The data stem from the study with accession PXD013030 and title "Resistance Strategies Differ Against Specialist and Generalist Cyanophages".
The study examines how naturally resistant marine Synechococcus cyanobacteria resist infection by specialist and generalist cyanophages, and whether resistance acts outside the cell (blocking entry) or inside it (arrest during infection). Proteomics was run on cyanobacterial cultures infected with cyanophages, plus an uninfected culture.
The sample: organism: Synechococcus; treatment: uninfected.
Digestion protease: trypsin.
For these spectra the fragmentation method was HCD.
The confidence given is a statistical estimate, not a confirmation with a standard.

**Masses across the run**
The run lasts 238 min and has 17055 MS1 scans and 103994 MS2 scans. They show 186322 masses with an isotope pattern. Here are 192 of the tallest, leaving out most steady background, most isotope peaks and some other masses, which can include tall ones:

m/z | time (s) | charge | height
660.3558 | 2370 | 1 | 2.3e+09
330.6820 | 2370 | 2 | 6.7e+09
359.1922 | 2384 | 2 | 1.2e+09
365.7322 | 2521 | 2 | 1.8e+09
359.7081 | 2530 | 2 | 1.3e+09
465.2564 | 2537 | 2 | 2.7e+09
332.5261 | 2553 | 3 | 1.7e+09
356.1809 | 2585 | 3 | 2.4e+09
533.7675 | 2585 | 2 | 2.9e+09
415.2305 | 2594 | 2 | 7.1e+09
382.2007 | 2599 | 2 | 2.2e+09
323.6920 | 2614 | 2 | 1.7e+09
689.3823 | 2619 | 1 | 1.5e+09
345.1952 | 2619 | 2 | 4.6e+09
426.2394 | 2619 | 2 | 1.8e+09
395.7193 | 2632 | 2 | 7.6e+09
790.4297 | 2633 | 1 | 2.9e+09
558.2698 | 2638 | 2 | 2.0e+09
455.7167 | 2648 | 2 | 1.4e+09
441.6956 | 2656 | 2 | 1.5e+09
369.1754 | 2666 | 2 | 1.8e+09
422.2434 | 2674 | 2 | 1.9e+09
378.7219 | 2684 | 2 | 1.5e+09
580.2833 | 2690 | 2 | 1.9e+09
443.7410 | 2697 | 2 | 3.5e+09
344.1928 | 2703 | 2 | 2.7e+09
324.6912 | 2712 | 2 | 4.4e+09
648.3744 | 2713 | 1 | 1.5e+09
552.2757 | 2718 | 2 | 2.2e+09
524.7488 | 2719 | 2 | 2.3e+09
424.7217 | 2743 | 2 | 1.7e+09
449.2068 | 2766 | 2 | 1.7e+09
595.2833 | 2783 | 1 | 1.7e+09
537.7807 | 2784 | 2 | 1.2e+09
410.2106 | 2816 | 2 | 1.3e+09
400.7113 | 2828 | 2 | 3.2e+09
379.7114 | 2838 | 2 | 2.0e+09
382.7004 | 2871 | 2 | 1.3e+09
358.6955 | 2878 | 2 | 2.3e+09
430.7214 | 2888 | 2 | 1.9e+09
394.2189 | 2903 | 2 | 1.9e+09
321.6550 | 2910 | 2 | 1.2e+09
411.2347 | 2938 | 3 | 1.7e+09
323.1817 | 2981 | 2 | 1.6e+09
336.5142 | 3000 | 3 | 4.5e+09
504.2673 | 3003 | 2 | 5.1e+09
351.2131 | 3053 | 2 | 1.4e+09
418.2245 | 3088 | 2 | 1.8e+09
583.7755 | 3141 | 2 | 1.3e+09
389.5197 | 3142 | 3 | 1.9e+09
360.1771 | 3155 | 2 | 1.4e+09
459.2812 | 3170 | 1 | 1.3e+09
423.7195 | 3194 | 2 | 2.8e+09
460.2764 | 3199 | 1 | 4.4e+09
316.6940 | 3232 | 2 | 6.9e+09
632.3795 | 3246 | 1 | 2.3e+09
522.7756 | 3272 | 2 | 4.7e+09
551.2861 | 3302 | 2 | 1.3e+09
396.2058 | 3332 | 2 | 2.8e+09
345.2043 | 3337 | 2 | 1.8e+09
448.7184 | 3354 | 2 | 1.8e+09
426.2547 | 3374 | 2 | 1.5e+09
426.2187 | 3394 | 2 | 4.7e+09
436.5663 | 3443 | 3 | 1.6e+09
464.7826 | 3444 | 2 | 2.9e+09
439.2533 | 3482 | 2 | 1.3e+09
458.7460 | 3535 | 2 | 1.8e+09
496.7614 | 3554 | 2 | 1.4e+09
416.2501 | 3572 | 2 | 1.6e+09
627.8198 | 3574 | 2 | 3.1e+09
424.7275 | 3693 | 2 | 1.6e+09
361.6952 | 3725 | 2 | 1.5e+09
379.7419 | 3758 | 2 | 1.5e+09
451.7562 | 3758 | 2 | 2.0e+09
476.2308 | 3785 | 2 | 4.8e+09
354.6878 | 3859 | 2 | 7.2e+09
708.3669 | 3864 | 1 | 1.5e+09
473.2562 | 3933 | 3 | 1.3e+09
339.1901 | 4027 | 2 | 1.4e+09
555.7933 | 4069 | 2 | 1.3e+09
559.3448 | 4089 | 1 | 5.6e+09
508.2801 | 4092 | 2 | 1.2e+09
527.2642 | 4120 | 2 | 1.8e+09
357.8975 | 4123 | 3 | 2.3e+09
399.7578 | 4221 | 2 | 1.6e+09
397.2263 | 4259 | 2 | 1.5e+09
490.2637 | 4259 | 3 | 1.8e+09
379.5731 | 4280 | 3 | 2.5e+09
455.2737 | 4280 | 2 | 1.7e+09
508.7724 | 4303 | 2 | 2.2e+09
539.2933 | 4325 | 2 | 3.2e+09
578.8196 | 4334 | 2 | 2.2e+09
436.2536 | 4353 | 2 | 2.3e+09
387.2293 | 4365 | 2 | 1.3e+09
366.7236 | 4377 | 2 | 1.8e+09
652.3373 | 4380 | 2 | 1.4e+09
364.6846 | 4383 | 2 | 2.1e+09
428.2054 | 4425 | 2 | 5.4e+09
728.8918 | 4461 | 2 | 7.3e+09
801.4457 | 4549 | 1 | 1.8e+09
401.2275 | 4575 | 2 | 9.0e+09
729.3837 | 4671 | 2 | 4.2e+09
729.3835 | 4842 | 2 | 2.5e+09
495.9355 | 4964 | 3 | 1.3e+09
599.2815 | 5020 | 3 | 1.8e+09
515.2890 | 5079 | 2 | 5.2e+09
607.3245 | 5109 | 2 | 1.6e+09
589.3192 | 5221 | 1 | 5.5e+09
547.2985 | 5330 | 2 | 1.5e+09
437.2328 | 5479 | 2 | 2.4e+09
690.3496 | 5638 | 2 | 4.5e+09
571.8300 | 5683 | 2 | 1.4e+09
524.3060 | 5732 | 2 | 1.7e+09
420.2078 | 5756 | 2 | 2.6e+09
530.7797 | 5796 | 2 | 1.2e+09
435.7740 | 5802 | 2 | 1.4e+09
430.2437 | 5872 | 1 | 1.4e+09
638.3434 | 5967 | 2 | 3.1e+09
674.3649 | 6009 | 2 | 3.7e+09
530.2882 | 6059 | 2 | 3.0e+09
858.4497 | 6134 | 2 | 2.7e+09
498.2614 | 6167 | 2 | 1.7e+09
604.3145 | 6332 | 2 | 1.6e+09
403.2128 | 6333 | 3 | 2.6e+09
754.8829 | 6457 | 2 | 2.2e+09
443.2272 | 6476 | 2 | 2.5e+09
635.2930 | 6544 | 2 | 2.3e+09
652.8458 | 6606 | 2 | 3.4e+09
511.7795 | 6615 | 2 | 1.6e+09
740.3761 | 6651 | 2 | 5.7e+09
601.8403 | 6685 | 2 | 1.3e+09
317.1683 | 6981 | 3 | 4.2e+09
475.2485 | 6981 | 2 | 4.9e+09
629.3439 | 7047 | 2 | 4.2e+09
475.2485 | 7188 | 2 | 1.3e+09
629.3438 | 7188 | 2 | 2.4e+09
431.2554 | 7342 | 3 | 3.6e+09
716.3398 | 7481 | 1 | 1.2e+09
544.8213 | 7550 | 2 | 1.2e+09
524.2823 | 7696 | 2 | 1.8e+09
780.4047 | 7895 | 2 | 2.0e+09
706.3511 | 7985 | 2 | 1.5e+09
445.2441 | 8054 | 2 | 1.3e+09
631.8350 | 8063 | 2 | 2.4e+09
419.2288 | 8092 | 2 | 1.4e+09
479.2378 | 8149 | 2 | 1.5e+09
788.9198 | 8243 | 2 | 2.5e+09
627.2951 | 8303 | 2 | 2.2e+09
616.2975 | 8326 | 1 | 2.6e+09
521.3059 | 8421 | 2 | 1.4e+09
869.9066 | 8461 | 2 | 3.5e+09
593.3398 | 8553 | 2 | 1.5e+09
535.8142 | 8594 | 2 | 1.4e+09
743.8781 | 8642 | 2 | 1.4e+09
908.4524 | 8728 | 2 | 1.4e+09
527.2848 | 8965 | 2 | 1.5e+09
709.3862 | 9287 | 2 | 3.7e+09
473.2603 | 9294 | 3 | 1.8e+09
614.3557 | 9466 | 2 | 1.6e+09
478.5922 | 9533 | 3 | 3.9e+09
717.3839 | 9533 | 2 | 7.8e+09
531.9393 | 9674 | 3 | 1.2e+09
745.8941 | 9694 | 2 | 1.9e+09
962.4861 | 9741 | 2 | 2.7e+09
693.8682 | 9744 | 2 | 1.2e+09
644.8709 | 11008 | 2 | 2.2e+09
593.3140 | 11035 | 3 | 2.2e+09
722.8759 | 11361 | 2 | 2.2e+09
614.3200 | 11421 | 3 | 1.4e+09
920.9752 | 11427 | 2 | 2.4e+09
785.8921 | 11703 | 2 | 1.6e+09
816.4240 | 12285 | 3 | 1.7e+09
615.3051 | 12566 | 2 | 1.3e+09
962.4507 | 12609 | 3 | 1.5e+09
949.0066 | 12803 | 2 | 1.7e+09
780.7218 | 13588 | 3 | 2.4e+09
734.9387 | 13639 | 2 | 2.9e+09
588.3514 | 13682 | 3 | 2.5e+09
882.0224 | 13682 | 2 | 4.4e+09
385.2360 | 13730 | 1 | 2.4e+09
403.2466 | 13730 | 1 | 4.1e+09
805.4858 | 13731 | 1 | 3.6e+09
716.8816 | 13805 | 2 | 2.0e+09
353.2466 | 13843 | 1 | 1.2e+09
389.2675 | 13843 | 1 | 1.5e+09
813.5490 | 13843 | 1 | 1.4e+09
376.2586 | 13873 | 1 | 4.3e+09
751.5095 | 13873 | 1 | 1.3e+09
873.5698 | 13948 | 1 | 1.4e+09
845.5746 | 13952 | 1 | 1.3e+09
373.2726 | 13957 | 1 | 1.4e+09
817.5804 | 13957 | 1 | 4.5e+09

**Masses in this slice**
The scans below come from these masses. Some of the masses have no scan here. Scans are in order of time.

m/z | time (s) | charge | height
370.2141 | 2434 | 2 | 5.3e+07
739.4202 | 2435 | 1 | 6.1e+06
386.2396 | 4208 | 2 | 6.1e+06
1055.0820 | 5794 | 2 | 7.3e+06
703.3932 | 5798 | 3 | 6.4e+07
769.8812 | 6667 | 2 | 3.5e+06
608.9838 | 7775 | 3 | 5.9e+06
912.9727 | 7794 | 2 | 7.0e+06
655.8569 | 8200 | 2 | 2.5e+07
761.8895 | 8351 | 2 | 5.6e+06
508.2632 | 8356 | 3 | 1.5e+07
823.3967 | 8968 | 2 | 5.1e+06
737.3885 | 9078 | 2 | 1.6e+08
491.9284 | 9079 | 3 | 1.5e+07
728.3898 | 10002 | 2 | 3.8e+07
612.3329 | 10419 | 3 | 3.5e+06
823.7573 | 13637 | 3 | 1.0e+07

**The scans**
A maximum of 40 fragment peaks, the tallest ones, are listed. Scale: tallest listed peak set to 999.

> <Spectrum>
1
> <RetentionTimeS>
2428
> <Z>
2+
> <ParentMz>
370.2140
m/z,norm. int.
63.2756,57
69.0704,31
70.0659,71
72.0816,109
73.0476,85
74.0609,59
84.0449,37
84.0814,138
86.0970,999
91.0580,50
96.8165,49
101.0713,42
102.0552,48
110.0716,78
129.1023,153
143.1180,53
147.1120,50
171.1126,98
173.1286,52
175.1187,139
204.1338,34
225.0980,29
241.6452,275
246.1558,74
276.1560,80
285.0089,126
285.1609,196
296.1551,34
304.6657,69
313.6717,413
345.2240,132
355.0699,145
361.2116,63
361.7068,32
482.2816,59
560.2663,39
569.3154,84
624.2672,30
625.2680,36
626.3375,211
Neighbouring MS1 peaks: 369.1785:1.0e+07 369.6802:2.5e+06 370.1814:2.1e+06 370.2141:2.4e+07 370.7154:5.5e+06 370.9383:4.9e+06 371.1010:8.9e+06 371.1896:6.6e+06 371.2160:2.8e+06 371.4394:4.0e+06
Interpretation: IGSHVAR
ID confidence: confident, 99%
Competing matches: none
Annotation: 175.1187: y1+ +R, 246.1558: y2+ +A, 345.2240: y3+ +V, 482.2816: y4+ +H, 241.6452: y4++, 569.3154: y5+ +S, 285.1609: y5++, 626.3375: y6+ +G, 313.6717: y6++, 171.1126: b2+ +IG, 276.1560: y5-H2O++, 304.6657: y6-H2O++, 143.1180: a2+, 361.2116: prec-H2O++, 225.0980: internal SH, 72.0816: immonium V, 86.0970: immonium L/I, 110.0716: immonium H

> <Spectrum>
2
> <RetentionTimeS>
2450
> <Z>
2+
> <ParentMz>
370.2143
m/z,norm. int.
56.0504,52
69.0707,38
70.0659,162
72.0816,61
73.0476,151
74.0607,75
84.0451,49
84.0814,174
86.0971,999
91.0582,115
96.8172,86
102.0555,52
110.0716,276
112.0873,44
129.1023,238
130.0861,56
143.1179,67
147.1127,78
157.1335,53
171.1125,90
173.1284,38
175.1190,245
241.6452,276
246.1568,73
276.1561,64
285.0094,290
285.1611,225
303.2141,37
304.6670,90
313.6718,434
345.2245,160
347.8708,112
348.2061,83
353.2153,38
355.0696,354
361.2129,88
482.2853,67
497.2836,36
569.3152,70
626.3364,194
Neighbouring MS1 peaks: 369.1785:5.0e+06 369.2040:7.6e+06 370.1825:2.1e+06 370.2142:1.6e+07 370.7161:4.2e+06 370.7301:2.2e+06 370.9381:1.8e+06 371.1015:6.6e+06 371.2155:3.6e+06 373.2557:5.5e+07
Same precursor as scan 1 and at about the same time. Shared peaks include scan 1's y2+, y3+, y4+, y4++, y5+, y5++, y6+ and y6++.
Interpretation: IGSHVAR
ID confidence: confident, 99%
Competing matches: none
Annotation: 175.1190: y1+ +R, 246.1568: y2+ +A, 345.2245: y3+ +V, 482.2853: y4+ +H, 241.6452: y4++, 569.3152: y5+ +S, 285.1611: y5++, 626.3364: y6+ +G, 313.6718: y6++, 171.1125: b2+ +IG, 276.1561: y5-H2O++, 304.6670: y6-H2O++, 143.1179: a2+, 361.2129: prec-H2O++, 72.0816: immonium V, 86.0971: immonium L/I, 110.0716: immonium H, 112.0873: immonium R-NH3

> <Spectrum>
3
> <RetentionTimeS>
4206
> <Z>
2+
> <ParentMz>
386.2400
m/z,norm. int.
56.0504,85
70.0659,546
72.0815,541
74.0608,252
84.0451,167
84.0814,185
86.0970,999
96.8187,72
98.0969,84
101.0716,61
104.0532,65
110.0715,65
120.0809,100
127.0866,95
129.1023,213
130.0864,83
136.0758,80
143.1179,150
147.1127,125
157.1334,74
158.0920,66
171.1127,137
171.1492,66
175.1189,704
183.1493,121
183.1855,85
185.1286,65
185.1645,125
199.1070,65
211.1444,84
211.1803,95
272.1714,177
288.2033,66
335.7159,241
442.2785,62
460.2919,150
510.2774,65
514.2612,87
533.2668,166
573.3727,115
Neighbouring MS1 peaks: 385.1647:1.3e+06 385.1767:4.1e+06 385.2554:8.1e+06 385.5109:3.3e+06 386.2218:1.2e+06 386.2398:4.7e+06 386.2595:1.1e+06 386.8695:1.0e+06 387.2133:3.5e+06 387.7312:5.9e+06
Interpretation: TPLATIR
ID confidence: confident, 99%
Competing matches: none
Annotation: 175.1189: y1+ +R, 288.2033: y2+ +I, 460.2919: y4+ +AT, 573.3727: y5+ +L, 335.7159: y6++ +P, 199.1070: b2+ +TP, 158.0920: y1-NH3+, 442.2785: y4-H2O+, 74.0608: a1+, 171.1127: a2+, 157.1334: internal LA-CO, 183.1493: internal PL-CO, 185.1286: internal LA, 211.1444: internal PL, 70.0659: immonium P, 86.0970: immonium L/I

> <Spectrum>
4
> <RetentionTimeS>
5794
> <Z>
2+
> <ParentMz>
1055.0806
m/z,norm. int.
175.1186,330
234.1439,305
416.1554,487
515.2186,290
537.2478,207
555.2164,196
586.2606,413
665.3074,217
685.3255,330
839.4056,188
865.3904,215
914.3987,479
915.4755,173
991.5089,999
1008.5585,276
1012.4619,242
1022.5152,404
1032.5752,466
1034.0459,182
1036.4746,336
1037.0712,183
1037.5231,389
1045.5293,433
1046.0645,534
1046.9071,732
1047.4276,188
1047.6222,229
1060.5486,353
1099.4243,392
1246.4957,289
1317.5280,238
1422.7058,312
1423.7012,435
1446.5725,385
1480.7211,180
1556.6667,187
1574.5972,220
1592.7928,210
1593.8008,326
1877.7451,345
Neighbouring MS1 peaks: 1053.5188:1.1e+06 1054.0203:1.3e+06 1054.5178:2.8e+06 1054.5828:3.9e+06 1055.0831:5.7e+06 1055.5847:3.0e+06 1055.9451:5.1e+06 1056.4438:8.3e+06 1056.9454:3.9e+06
Interpretation: LRGTAVTSVNTPAAANAAPVAR selected as M+1
ID confidence: tentative, 60%
Competing matches: none
Annotation: 175.1186: y1+ +R, 1008.5585: y11+, 1046.0645: prec-NH3++

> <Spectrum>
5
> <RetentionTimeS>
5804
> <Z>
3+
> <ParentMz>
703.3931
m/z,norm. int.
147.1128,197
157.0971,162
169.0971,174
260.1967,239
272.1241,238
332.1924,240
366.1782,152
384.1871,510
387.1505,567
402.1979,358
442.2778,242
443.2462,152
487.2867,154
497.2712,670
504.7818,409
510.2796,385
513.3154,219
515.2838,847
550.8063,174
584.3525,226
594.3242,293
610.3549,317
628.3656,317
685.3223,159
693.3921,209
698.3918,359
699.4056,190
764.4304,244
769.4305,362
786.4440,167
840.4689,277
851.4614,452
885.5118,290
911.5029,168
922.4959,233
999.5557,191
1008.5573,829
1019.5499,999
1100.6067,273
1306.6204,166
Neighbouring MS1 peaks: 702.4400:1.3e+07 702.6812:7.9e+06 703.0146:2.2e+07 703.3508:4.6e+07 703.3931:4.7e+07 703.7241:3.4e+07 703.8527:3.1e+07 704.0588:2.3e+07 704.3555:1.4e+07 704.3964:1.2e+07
Interpretation: LRGTAVTSVNTPAAANAAPVAR
ID confidence: confident, 99%
Competing matches: none
Annotation: 442.2778: y4+, 513.3154: y5+ +A, 584.3525: y6+ +A, 698.3918: y7+ +N, 769.4305: y8+ +A, 840.4689: y9+ +A, 911.5029: y10+ +A, 1008.5573: y11+ +P, 504.7818: y11++, 699.4056: b7+, 786.4440: b8+ +S, 885.5118: b9+ +V, 999.5557: b10+ +N, 1100.6067: b11+ +T, 550.8063: b11++, 384.1871: internal NTPA, 402.1979: internal TSVN

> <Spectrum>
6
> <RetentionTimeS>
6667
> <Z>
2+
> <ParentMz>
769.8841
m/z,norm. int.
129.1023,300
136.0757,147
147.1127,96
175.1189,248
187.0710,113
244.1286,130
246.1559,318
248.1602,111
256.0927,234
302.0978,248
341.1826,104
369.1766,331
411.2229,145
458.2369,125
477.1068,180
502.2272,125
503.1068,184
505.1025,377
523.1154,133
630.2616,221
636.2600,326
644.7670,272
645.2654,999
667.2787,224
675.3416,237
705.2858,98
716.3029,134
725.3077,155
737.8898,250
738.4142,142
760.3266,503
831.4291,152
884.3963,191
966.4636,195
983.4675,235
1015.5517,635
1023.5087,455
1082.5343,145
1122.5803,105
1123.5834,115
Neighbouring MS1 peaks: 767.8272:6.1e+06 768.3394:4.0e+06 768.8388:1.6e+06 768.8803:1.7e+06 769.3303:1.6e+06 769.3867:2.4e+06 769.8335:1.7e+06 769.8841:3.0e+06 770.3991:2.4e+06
Interpretation: AM(+15.99)QLIHELEPDAR
ID confidence: fairly confident, 90%
Competing matches: none
Annotation: 175.1189: y1+ +R, 246.1559: y2+ +A, 458.2369: y4+ +PD, 966.4636: y8+, 737.8898: prec-CH4SO++

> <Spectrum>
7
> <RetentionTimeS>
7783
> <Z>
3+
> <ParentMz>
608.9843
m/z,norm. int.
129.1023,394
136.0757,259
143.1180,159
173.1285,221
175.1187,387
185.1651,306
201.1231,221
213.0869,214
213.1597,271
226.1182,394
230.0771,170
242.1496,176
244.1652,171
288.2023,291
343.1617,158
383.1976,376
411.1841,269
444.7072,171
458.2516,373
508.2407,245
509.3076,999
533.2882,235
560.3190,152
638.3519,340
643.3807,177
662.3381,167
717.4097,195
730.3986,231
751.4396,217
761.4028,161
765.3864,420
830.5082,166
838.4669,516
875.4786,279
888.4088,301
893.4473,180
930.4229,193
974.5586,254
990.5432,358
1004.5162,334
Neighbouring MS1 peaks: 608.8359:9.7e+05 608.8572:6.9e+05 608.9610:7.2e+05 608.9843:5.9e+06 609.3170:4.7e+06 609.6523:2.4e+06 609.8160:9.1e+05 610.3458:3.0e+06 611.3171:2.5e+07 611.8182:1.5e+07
Interpretation: PDPTPPPEGVSLEPPAPK
ID confidence: confident, 99%
Competing matches: none
Annotation: 244.1652: y2+ +PK, 509.3076: y5+ +PPA, 638.3519: y6+ +E, 751.4396: y7+ +L, 838.4669: y8+ +S, 213.0869: b2+ +PD, 411.1841: b4+ +PT, 508.2407: b5+ +P, 888.4088: b9+, 129.1023: y1-H2O+

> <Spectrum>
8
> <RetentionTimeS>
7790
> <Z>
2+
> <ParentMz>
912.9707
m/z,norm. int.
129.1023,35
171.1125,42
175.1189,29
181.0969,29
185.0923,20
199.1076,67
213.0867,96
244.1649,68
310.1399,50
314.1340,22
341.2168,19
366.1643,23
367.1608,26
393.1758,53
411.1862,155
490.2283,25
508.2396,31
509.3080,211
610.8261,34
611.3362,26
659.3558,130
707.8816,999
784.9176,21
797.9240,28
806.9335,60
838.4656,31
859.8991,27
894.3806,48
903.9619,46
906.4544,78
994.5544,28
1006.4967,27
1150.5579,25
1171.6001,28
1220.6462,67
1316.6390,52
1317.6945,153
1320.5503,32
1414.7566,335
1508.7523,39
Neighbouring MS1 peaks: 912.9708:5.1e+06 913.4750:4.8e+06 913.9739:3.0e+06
Same neutral mass as scan 7, in a different charge state and at about the same time. Shared peaks include scan 7's b2+, b4+, b5+, y2+, y5+ and y8+.
Interpretation: PDPTPPPEGVSLEPPAPK
ID confidence: confident, 99%
Competing matches: none
Annotation: 244.1649: y2+ +PK, 509.3080: y5+ +PPA, 838.4656: y8+ +SLE, 994.5544: y10+ +GV, 1220.6462: y12+ +PE, 610.8261: y12++, 1317.6945: y13+ +P, 659.3558: y13++, 1414.7566: y14+ +P, 707.8816: y14++, 806.9335: y16++ +PT, 213.0867: b2+ +PD, 310.1399: b3+ +P, 411.1862: b4+ +T, 508.2396: b5+ +P, 1316.6390: b13+, 129.1023: y1-H2O+, 797.9240: y16-H2O++, 393.1758: b4-H2O+, 490.2283: b5-H2O+, 185.0923: a2+, 903.9619: prec-H2O++, 171.1125: internal PT-CO, 181.0969: internal PT-H2O, 199.1076: internal PT, 314.1340: internal DPT

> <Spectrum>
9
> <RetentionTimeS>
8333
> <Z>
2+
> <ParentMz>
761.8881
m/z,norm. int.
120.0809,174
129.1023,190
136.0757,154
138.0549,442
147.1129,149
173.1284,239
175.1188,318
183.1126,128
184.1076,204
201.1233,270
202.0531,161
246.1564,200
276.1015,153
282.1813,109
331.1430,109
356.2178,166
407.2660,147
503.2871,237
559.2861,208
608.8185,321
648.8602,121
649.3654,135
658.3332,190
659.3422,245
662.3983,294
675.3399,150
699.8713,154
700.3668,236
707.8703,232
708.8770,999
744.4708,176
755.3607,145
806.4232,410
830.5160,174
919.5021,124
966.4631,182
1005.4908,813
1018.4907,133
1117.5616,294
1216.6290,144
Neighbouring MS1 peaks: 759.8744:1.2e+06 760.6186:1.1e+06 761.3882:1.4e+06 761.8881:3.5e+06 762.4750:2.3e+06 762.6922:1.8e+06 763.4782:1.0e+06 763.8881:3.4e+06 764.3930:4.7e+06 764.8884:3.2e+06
Compared with scan 6, the neutral mass is about 15.99 Da lighter. Shared peaks include scan 6's y1+, y2+ and y8+.
Interpretation: AMQLIHELEPDAR
ID confidence: fairly confident, 90%
Competing matches: none
Annotation: 175.1188: y1+ +R, 246.1564: y2+ +A, 700.3668: y6+, 966.4631: y8+ +HE, 331.1430: b3+ +AMQ

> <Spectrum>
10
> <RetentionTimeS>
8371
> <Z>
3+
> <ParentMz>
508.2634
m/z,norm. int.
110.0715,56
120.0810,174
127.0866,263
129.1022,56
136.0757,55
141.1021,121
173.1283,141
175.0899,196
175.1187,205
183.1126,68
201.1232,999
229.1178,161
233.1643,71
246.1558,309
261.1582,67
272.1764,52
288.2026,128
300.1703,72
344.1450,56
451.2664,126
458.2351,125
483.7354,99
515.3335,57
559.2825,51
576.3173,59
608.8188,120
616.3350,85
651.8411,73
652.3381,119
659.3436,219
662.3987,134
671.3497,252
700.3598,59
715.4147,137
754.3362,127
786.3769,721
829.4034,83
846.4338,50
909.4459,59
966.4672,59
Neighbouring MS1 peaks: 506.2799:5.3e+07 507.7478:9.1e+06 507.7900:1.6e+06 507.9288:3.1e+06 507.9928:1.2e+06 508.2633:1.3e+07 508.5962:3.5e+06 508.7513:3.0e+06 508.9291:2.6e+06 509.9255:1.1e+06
Same neutral mass as scan 9, in a different charge state. The peaks in common include that scan's y1+, y2+, y6+ and y8+.
Interpretation: AMQLIHELEPDAR
ID confidence: fairly confident, 90%
Competing matches: none
Annotation: 175.1187: y1+ +R, 246.1558: y2+ +A, 458.2351: y4+ +PD, 700.3598: y6+ +LE, 829.4034: y7+ +E, 966.4672: y8+ +H, 483.7354: y8++, 651.8411: y11-H2O++, 652.3381: y11-NH3++, 175.0899: a2+, 110.0715: immonium H

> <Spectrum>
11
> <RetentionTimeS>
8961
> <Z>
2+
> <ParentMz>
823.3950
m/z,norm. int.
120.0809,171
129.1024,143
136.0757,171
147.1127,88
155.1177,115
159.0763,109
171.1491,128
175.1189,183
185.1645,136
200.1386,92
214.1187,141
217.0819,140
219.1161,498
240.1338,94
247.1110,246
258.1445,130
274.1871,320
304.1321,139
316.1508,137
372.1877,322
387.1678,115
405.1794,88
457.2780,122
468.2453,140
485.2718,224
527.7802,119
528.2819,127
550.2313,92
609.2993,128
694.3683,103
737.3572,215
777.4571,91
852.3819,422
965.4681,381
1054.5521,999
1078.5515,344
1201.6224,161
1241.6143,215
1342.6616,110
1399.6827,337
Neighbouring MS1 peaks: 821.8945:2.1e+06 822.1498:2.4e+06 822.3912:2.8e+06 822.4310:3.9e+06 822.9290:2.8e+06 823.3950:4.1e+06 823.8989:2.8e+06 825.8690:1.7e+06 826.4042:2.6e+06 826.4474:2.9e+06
Interpretation: M(+15.99)VGTYLIDQGYDVR
ID confidence: confident, 99%
Competing matches: none
Annotation: 175.1189: y1+ +R, 274.1871: y2+ +V, 609.2993: y5+ +GYD, 737.3572: y6+ +Q, 852.3819: y7+ +D, 965.4681: y8+ +I, 1078.5515: y9+ +L, 1241.6143: y10+ +Y, 1342.6616: y11+ +T, 1399.6827: y12+ +G, 247.1110: b2+ +M(+15.99)V, 304.1321: b3+ +G, 405.1794: b4+ +T, 372.1877: y3-NH3+, 240.1338: b3-CH4SO+, 387.1678: b4-H2O+, 550.2313: b5-H2O+, 219.1161: a2+, 159.0763: internal GT, 258.1445: internal VGT, 136.0757: immonium Y

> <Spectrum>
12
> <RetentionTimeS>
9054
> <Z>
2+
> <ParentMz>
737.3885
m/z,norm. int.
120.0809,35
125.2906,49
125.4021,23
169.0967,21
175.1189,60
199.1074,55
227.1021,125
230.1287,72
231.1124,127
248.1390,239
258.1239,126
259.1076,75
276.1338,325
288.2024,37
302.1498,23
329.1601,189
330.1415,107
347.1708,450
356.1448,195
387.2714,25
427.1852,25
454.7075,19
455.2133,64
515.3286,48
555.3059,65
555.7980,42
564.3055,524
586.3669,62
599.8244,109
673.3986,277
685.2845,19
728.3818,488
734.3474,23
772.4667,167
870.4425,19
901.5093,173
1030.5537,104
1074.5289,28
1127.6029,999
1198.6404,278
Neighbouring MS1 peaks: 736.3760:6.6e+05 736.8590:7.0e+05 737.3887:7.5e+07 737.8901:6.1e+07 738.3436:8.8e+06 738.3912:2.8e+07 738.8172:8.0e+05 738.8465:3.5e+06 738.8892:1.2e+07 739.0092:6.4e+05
Interpretation: QFAPEEVSAQVLR
ID confidence: confident, 99%
Competing matches: none
Annotation: 175.1189: y1+ +R, 288.2024: y2+ +L, 387.2714: y3+ +V, 515.3286: y4+ +Q, 586.3669: y5+ +A, 673.3986: y6+ +S, 772.4667: y7+ +V, 901.5093: y8+ +E, 1030.5537: y9+ +E, 1127.6029: y10+ +P, 564.3055: y10++, 1198.6404: y11+ +A, 599.8244: y11++, 276.1338: b2+ +QF, 347.1708: b3+ +A, 555.3059: y10-H2O++, 555.7980: y10-NH3++, 258.1239: b2-H2O+, 259.1076: b2-NH3+, 329.1601: b3-H2O+, 330.1415: b3-NH3+, 685.2845: b6-NH3+, 248.1390: a2+, 728.3818: prec-H2O++, 169.0967: internal AP, 199.1074: internal PE-CO, 227.1021: internal PE, 356.1448: internal PEE, 427.1852: internal APEE, 455.2133: internal PEEV, 120.0809: immonium F

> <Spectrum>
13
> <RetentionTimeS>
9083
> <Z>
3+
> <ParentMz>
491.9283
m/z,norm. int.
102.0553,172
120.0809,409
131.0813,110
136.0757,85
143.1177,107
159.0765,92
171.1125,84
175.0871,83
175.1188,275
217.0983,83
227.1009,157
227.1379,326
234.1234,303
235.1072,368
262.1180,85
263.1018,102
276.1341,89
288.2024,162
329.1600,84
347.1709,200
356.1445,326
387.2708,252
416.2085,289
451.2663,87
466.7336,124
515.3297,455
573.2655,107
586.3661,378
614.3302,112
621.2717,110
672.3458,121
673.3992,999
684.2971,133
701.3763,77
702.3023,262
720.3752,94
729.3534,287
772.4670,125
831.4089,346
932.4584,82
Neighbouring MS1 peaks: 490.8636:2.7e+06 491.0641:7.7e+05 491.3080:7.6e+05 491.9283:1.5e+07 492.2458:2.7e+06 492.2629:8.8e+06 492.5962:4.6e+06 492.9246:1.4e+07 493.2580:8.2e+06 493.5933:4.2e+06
Same neutral mass as scan 12, at another charge and at about the same time. The peaks in common include scan 12's b3+, y1+, y2+, y3+, y4+, y5+, y6+ and y7+.
Interpretation: QFAPEEVSAQVLR
ID confidence: confident, 99%
Competing matches: none
Annotation: 175.1188: y1+ +R, 288.2024: y2+ +L, 387.2708: y3+ +V, 515.3297: y4+ +Q, 586.3661: y5+ +A, 673.3992: y6+ +S, 772.4670: y7+ +V, 276.1341: b2+ +QF, 347.1709: b3+ +A, 573.2655: b5+ +PE, 702.3023: b6+ +E, 329.1600: b3-H2O+, 684.2971: b6-H2O+, 131.0813: internal SA-CO, 159.0765: internal SA, 227.1009: internal PE, 356.1445: internal PEE, 102.0553: immonium E, 120.0809: immonium F

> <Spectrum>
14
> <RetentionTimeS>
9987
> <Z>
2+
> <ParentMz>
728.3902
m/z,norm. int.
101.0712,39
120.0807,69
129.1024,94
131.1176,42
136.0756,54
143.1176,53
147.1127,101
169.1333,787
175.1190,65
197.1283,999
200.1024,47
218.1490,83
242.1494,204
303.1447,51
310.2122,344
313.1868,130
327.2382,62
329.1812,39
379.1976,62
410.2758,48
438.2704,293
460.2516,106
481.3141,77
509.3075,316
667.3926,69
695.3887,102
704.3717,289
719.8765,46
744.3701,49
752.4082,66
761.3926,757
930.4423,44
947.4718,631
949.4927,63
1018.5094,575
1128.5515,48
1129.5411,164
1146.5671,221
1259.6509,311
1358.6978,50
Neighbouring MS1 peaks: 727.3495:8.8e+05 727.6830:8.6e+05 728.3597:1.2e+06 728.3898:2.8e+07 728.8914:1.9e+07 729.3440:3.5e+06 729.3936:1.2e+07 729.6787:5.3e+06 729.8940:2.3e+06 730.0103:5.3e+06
Interpretation: PVLQAWGPFNQAK
ID confidence: confident, 99%
Competing matches: none
Annotation: 147.1127: y1+ +K, 218.1490: y2+ +A, 460.2516: y4+ +NQ, 704.3717: y6+ +PF, 761.3926: y7+ +G, 947.4718: y8+ +W, 1018.5094: y9+ +A, 1146.5671: y10+ +Q, 1259.6509: y11+ +L, 197.1283: b2+ +PV, 310.2122: b3+ +L, 438.2704: b4+ +Q, 509.3075: b5+ +A, 695.3887: b6+ +W, 752.4082: b7+ +G, 129.1024: y1-H2O+, 329.1812: y3-NH3+, 744.3701: y7-NH3+, 930.4423: y8-NH3+, 1129.5411: y10-NH3+, 169.1333: a2+, 410.2758: a4+, 481.3141: a5+, 667.3926: a6+, 719.8765: prec-NH3++, 200.1024: internal QA, 242.1494: internal LQ, 313.1868: internal LQA, 101.0712: immonium Q, 120.0807: immonium F

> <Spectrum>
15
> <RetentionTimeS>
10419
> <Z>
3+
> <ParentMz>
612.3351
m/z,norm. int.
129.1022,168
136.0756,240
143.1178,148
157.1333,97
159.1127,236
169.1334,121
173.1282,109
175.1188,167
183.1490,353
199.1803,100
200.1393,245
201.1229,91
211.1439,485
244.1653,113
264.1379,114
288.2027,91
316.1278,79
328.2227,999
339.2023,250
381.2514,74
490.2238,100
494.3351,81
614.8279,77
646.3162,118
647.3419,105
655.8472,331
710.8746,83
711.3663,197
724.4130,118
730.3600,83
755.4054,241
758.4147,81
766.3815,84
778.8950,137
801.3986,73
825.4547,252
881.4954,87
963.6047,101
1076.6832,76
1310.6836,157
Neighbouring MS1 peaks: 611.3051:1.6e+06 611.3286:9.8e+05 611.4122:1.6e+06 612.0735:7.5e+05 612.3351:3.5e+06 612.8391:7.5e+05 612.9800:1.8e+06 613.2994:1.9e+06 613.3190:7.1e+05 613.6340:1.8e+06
Interpretation: SVPLQPGMSLTADIHLR
ID confidence: fairly confident, 90%
Competing matches: none
Annotation: 175.1188: y1+ +R, 288.2027: y2+ +L, 724.4130: y6+, 825.4547: y7+ +T, 1310.6836: y12+, 655.8472: y12++, 710.8746: y13-H2O++, 711.3663: y13-NH3++, 159.1127: a2+, 339.2023: internal PLQ

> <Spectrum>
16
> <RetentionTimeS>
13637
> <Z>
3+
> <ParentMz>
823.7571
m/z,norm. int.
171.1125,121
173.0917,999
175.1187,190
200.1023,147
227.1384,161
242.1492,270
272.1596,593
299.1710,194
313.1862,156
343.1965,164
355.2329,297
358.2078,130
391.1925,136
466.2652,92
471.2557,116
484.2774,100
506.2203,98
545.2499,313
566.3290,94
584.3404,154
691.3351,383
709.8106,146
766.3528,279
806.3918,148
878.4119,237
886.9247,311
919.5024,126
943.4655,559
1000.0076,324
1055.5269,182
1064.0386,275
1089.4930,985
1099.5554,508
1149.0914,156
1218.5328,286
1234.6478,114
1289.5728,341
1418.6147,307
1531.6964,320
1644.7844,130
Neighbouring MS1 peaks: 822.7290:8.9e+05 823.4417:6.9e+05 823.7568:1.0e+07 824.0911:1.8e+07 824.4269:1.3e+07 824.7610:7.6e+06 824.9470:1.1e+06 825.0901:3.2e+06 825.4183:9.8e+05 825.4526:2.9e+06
Interpretation: TAVAQLLQILEAEPWDGKDTDR
ID confidence: confident, 99%
Competing matches: none
Annotation: 175.1187: y1+ +R, 391.1925: y3+ +TD, 506.2203: y4+ +D, 691.3351: y6+ +GK, 1089.4930: y9+ +PWD, 545.2499: y9++, 1218.5328: y10+ +E, 1289.5728: y11+ +A, 1418.6147: y12+ +E, 709.8106: y12++, 1531.6964: y13+ +L, 766.3528: y13++, 1644.7844: y14+ +I, 886.9247: y15++ +Q, 943.4655: y16++ +L, 1000.0076: y17++ +L, 1064.0386: y18++ +Q, 1099.5554: y19++ +A, 1149.0914: y20++ +V, 173.0917: b2+ +TA, 272.1596: b3+ +V, 343.1965: b4+ +A, 471.2557: b5+ +Q, 584.3404: b6+ +L, 878.4119: y15-NH3++, 1055.5269: y18-NH3++, 566.3290: b6-H2O+, 171.1125: internal AV, 200.1023: internal AQ, 242.1492: internal QL, 299.1710: internal VAQ, 313.1862: internal AQL, 355.2329: internal QLL, 484.2774: internal QILE

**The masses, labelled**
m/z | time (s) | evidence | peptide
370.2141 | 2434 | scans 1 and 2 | IGSHVAR
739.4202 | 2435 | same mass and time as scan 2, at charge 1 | IGSHVAR
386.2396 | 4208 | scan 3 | TPLATIR
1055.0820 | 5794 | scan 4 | LRGTAVTSVNTPAAANAAPVAR selected as M+1 (uncertain)
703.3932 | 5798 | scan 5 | LRGTAVTSVNTPAAANAAPVAR
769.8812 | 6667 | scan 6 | AM(+15.99)QLIHELEPDAR
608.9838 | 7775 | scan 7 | PDPTPPPEGVSLEPPAPK
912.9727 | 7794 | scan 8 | PDPTPPPEGVSLEPPAPK
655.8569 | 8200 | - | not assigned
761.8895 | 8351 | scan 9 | AMQLIHELEPDAR
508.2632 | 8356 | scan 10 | AMQLIHELEPDAR
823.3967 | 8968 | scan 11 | M(+15.99)VGTYLIDQGYDVR
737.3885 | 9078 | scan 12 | QFAPEEVSAQVLR
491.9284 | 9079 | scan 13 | QFAPEEVSAQVLR
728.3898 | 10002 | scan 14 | PVLQAWGPFNQAK
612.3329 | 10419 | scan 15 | SVPLQPGMSLTADIHLR
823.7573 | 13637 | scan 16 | TAVAQLLQILEAEPWDGKDTDR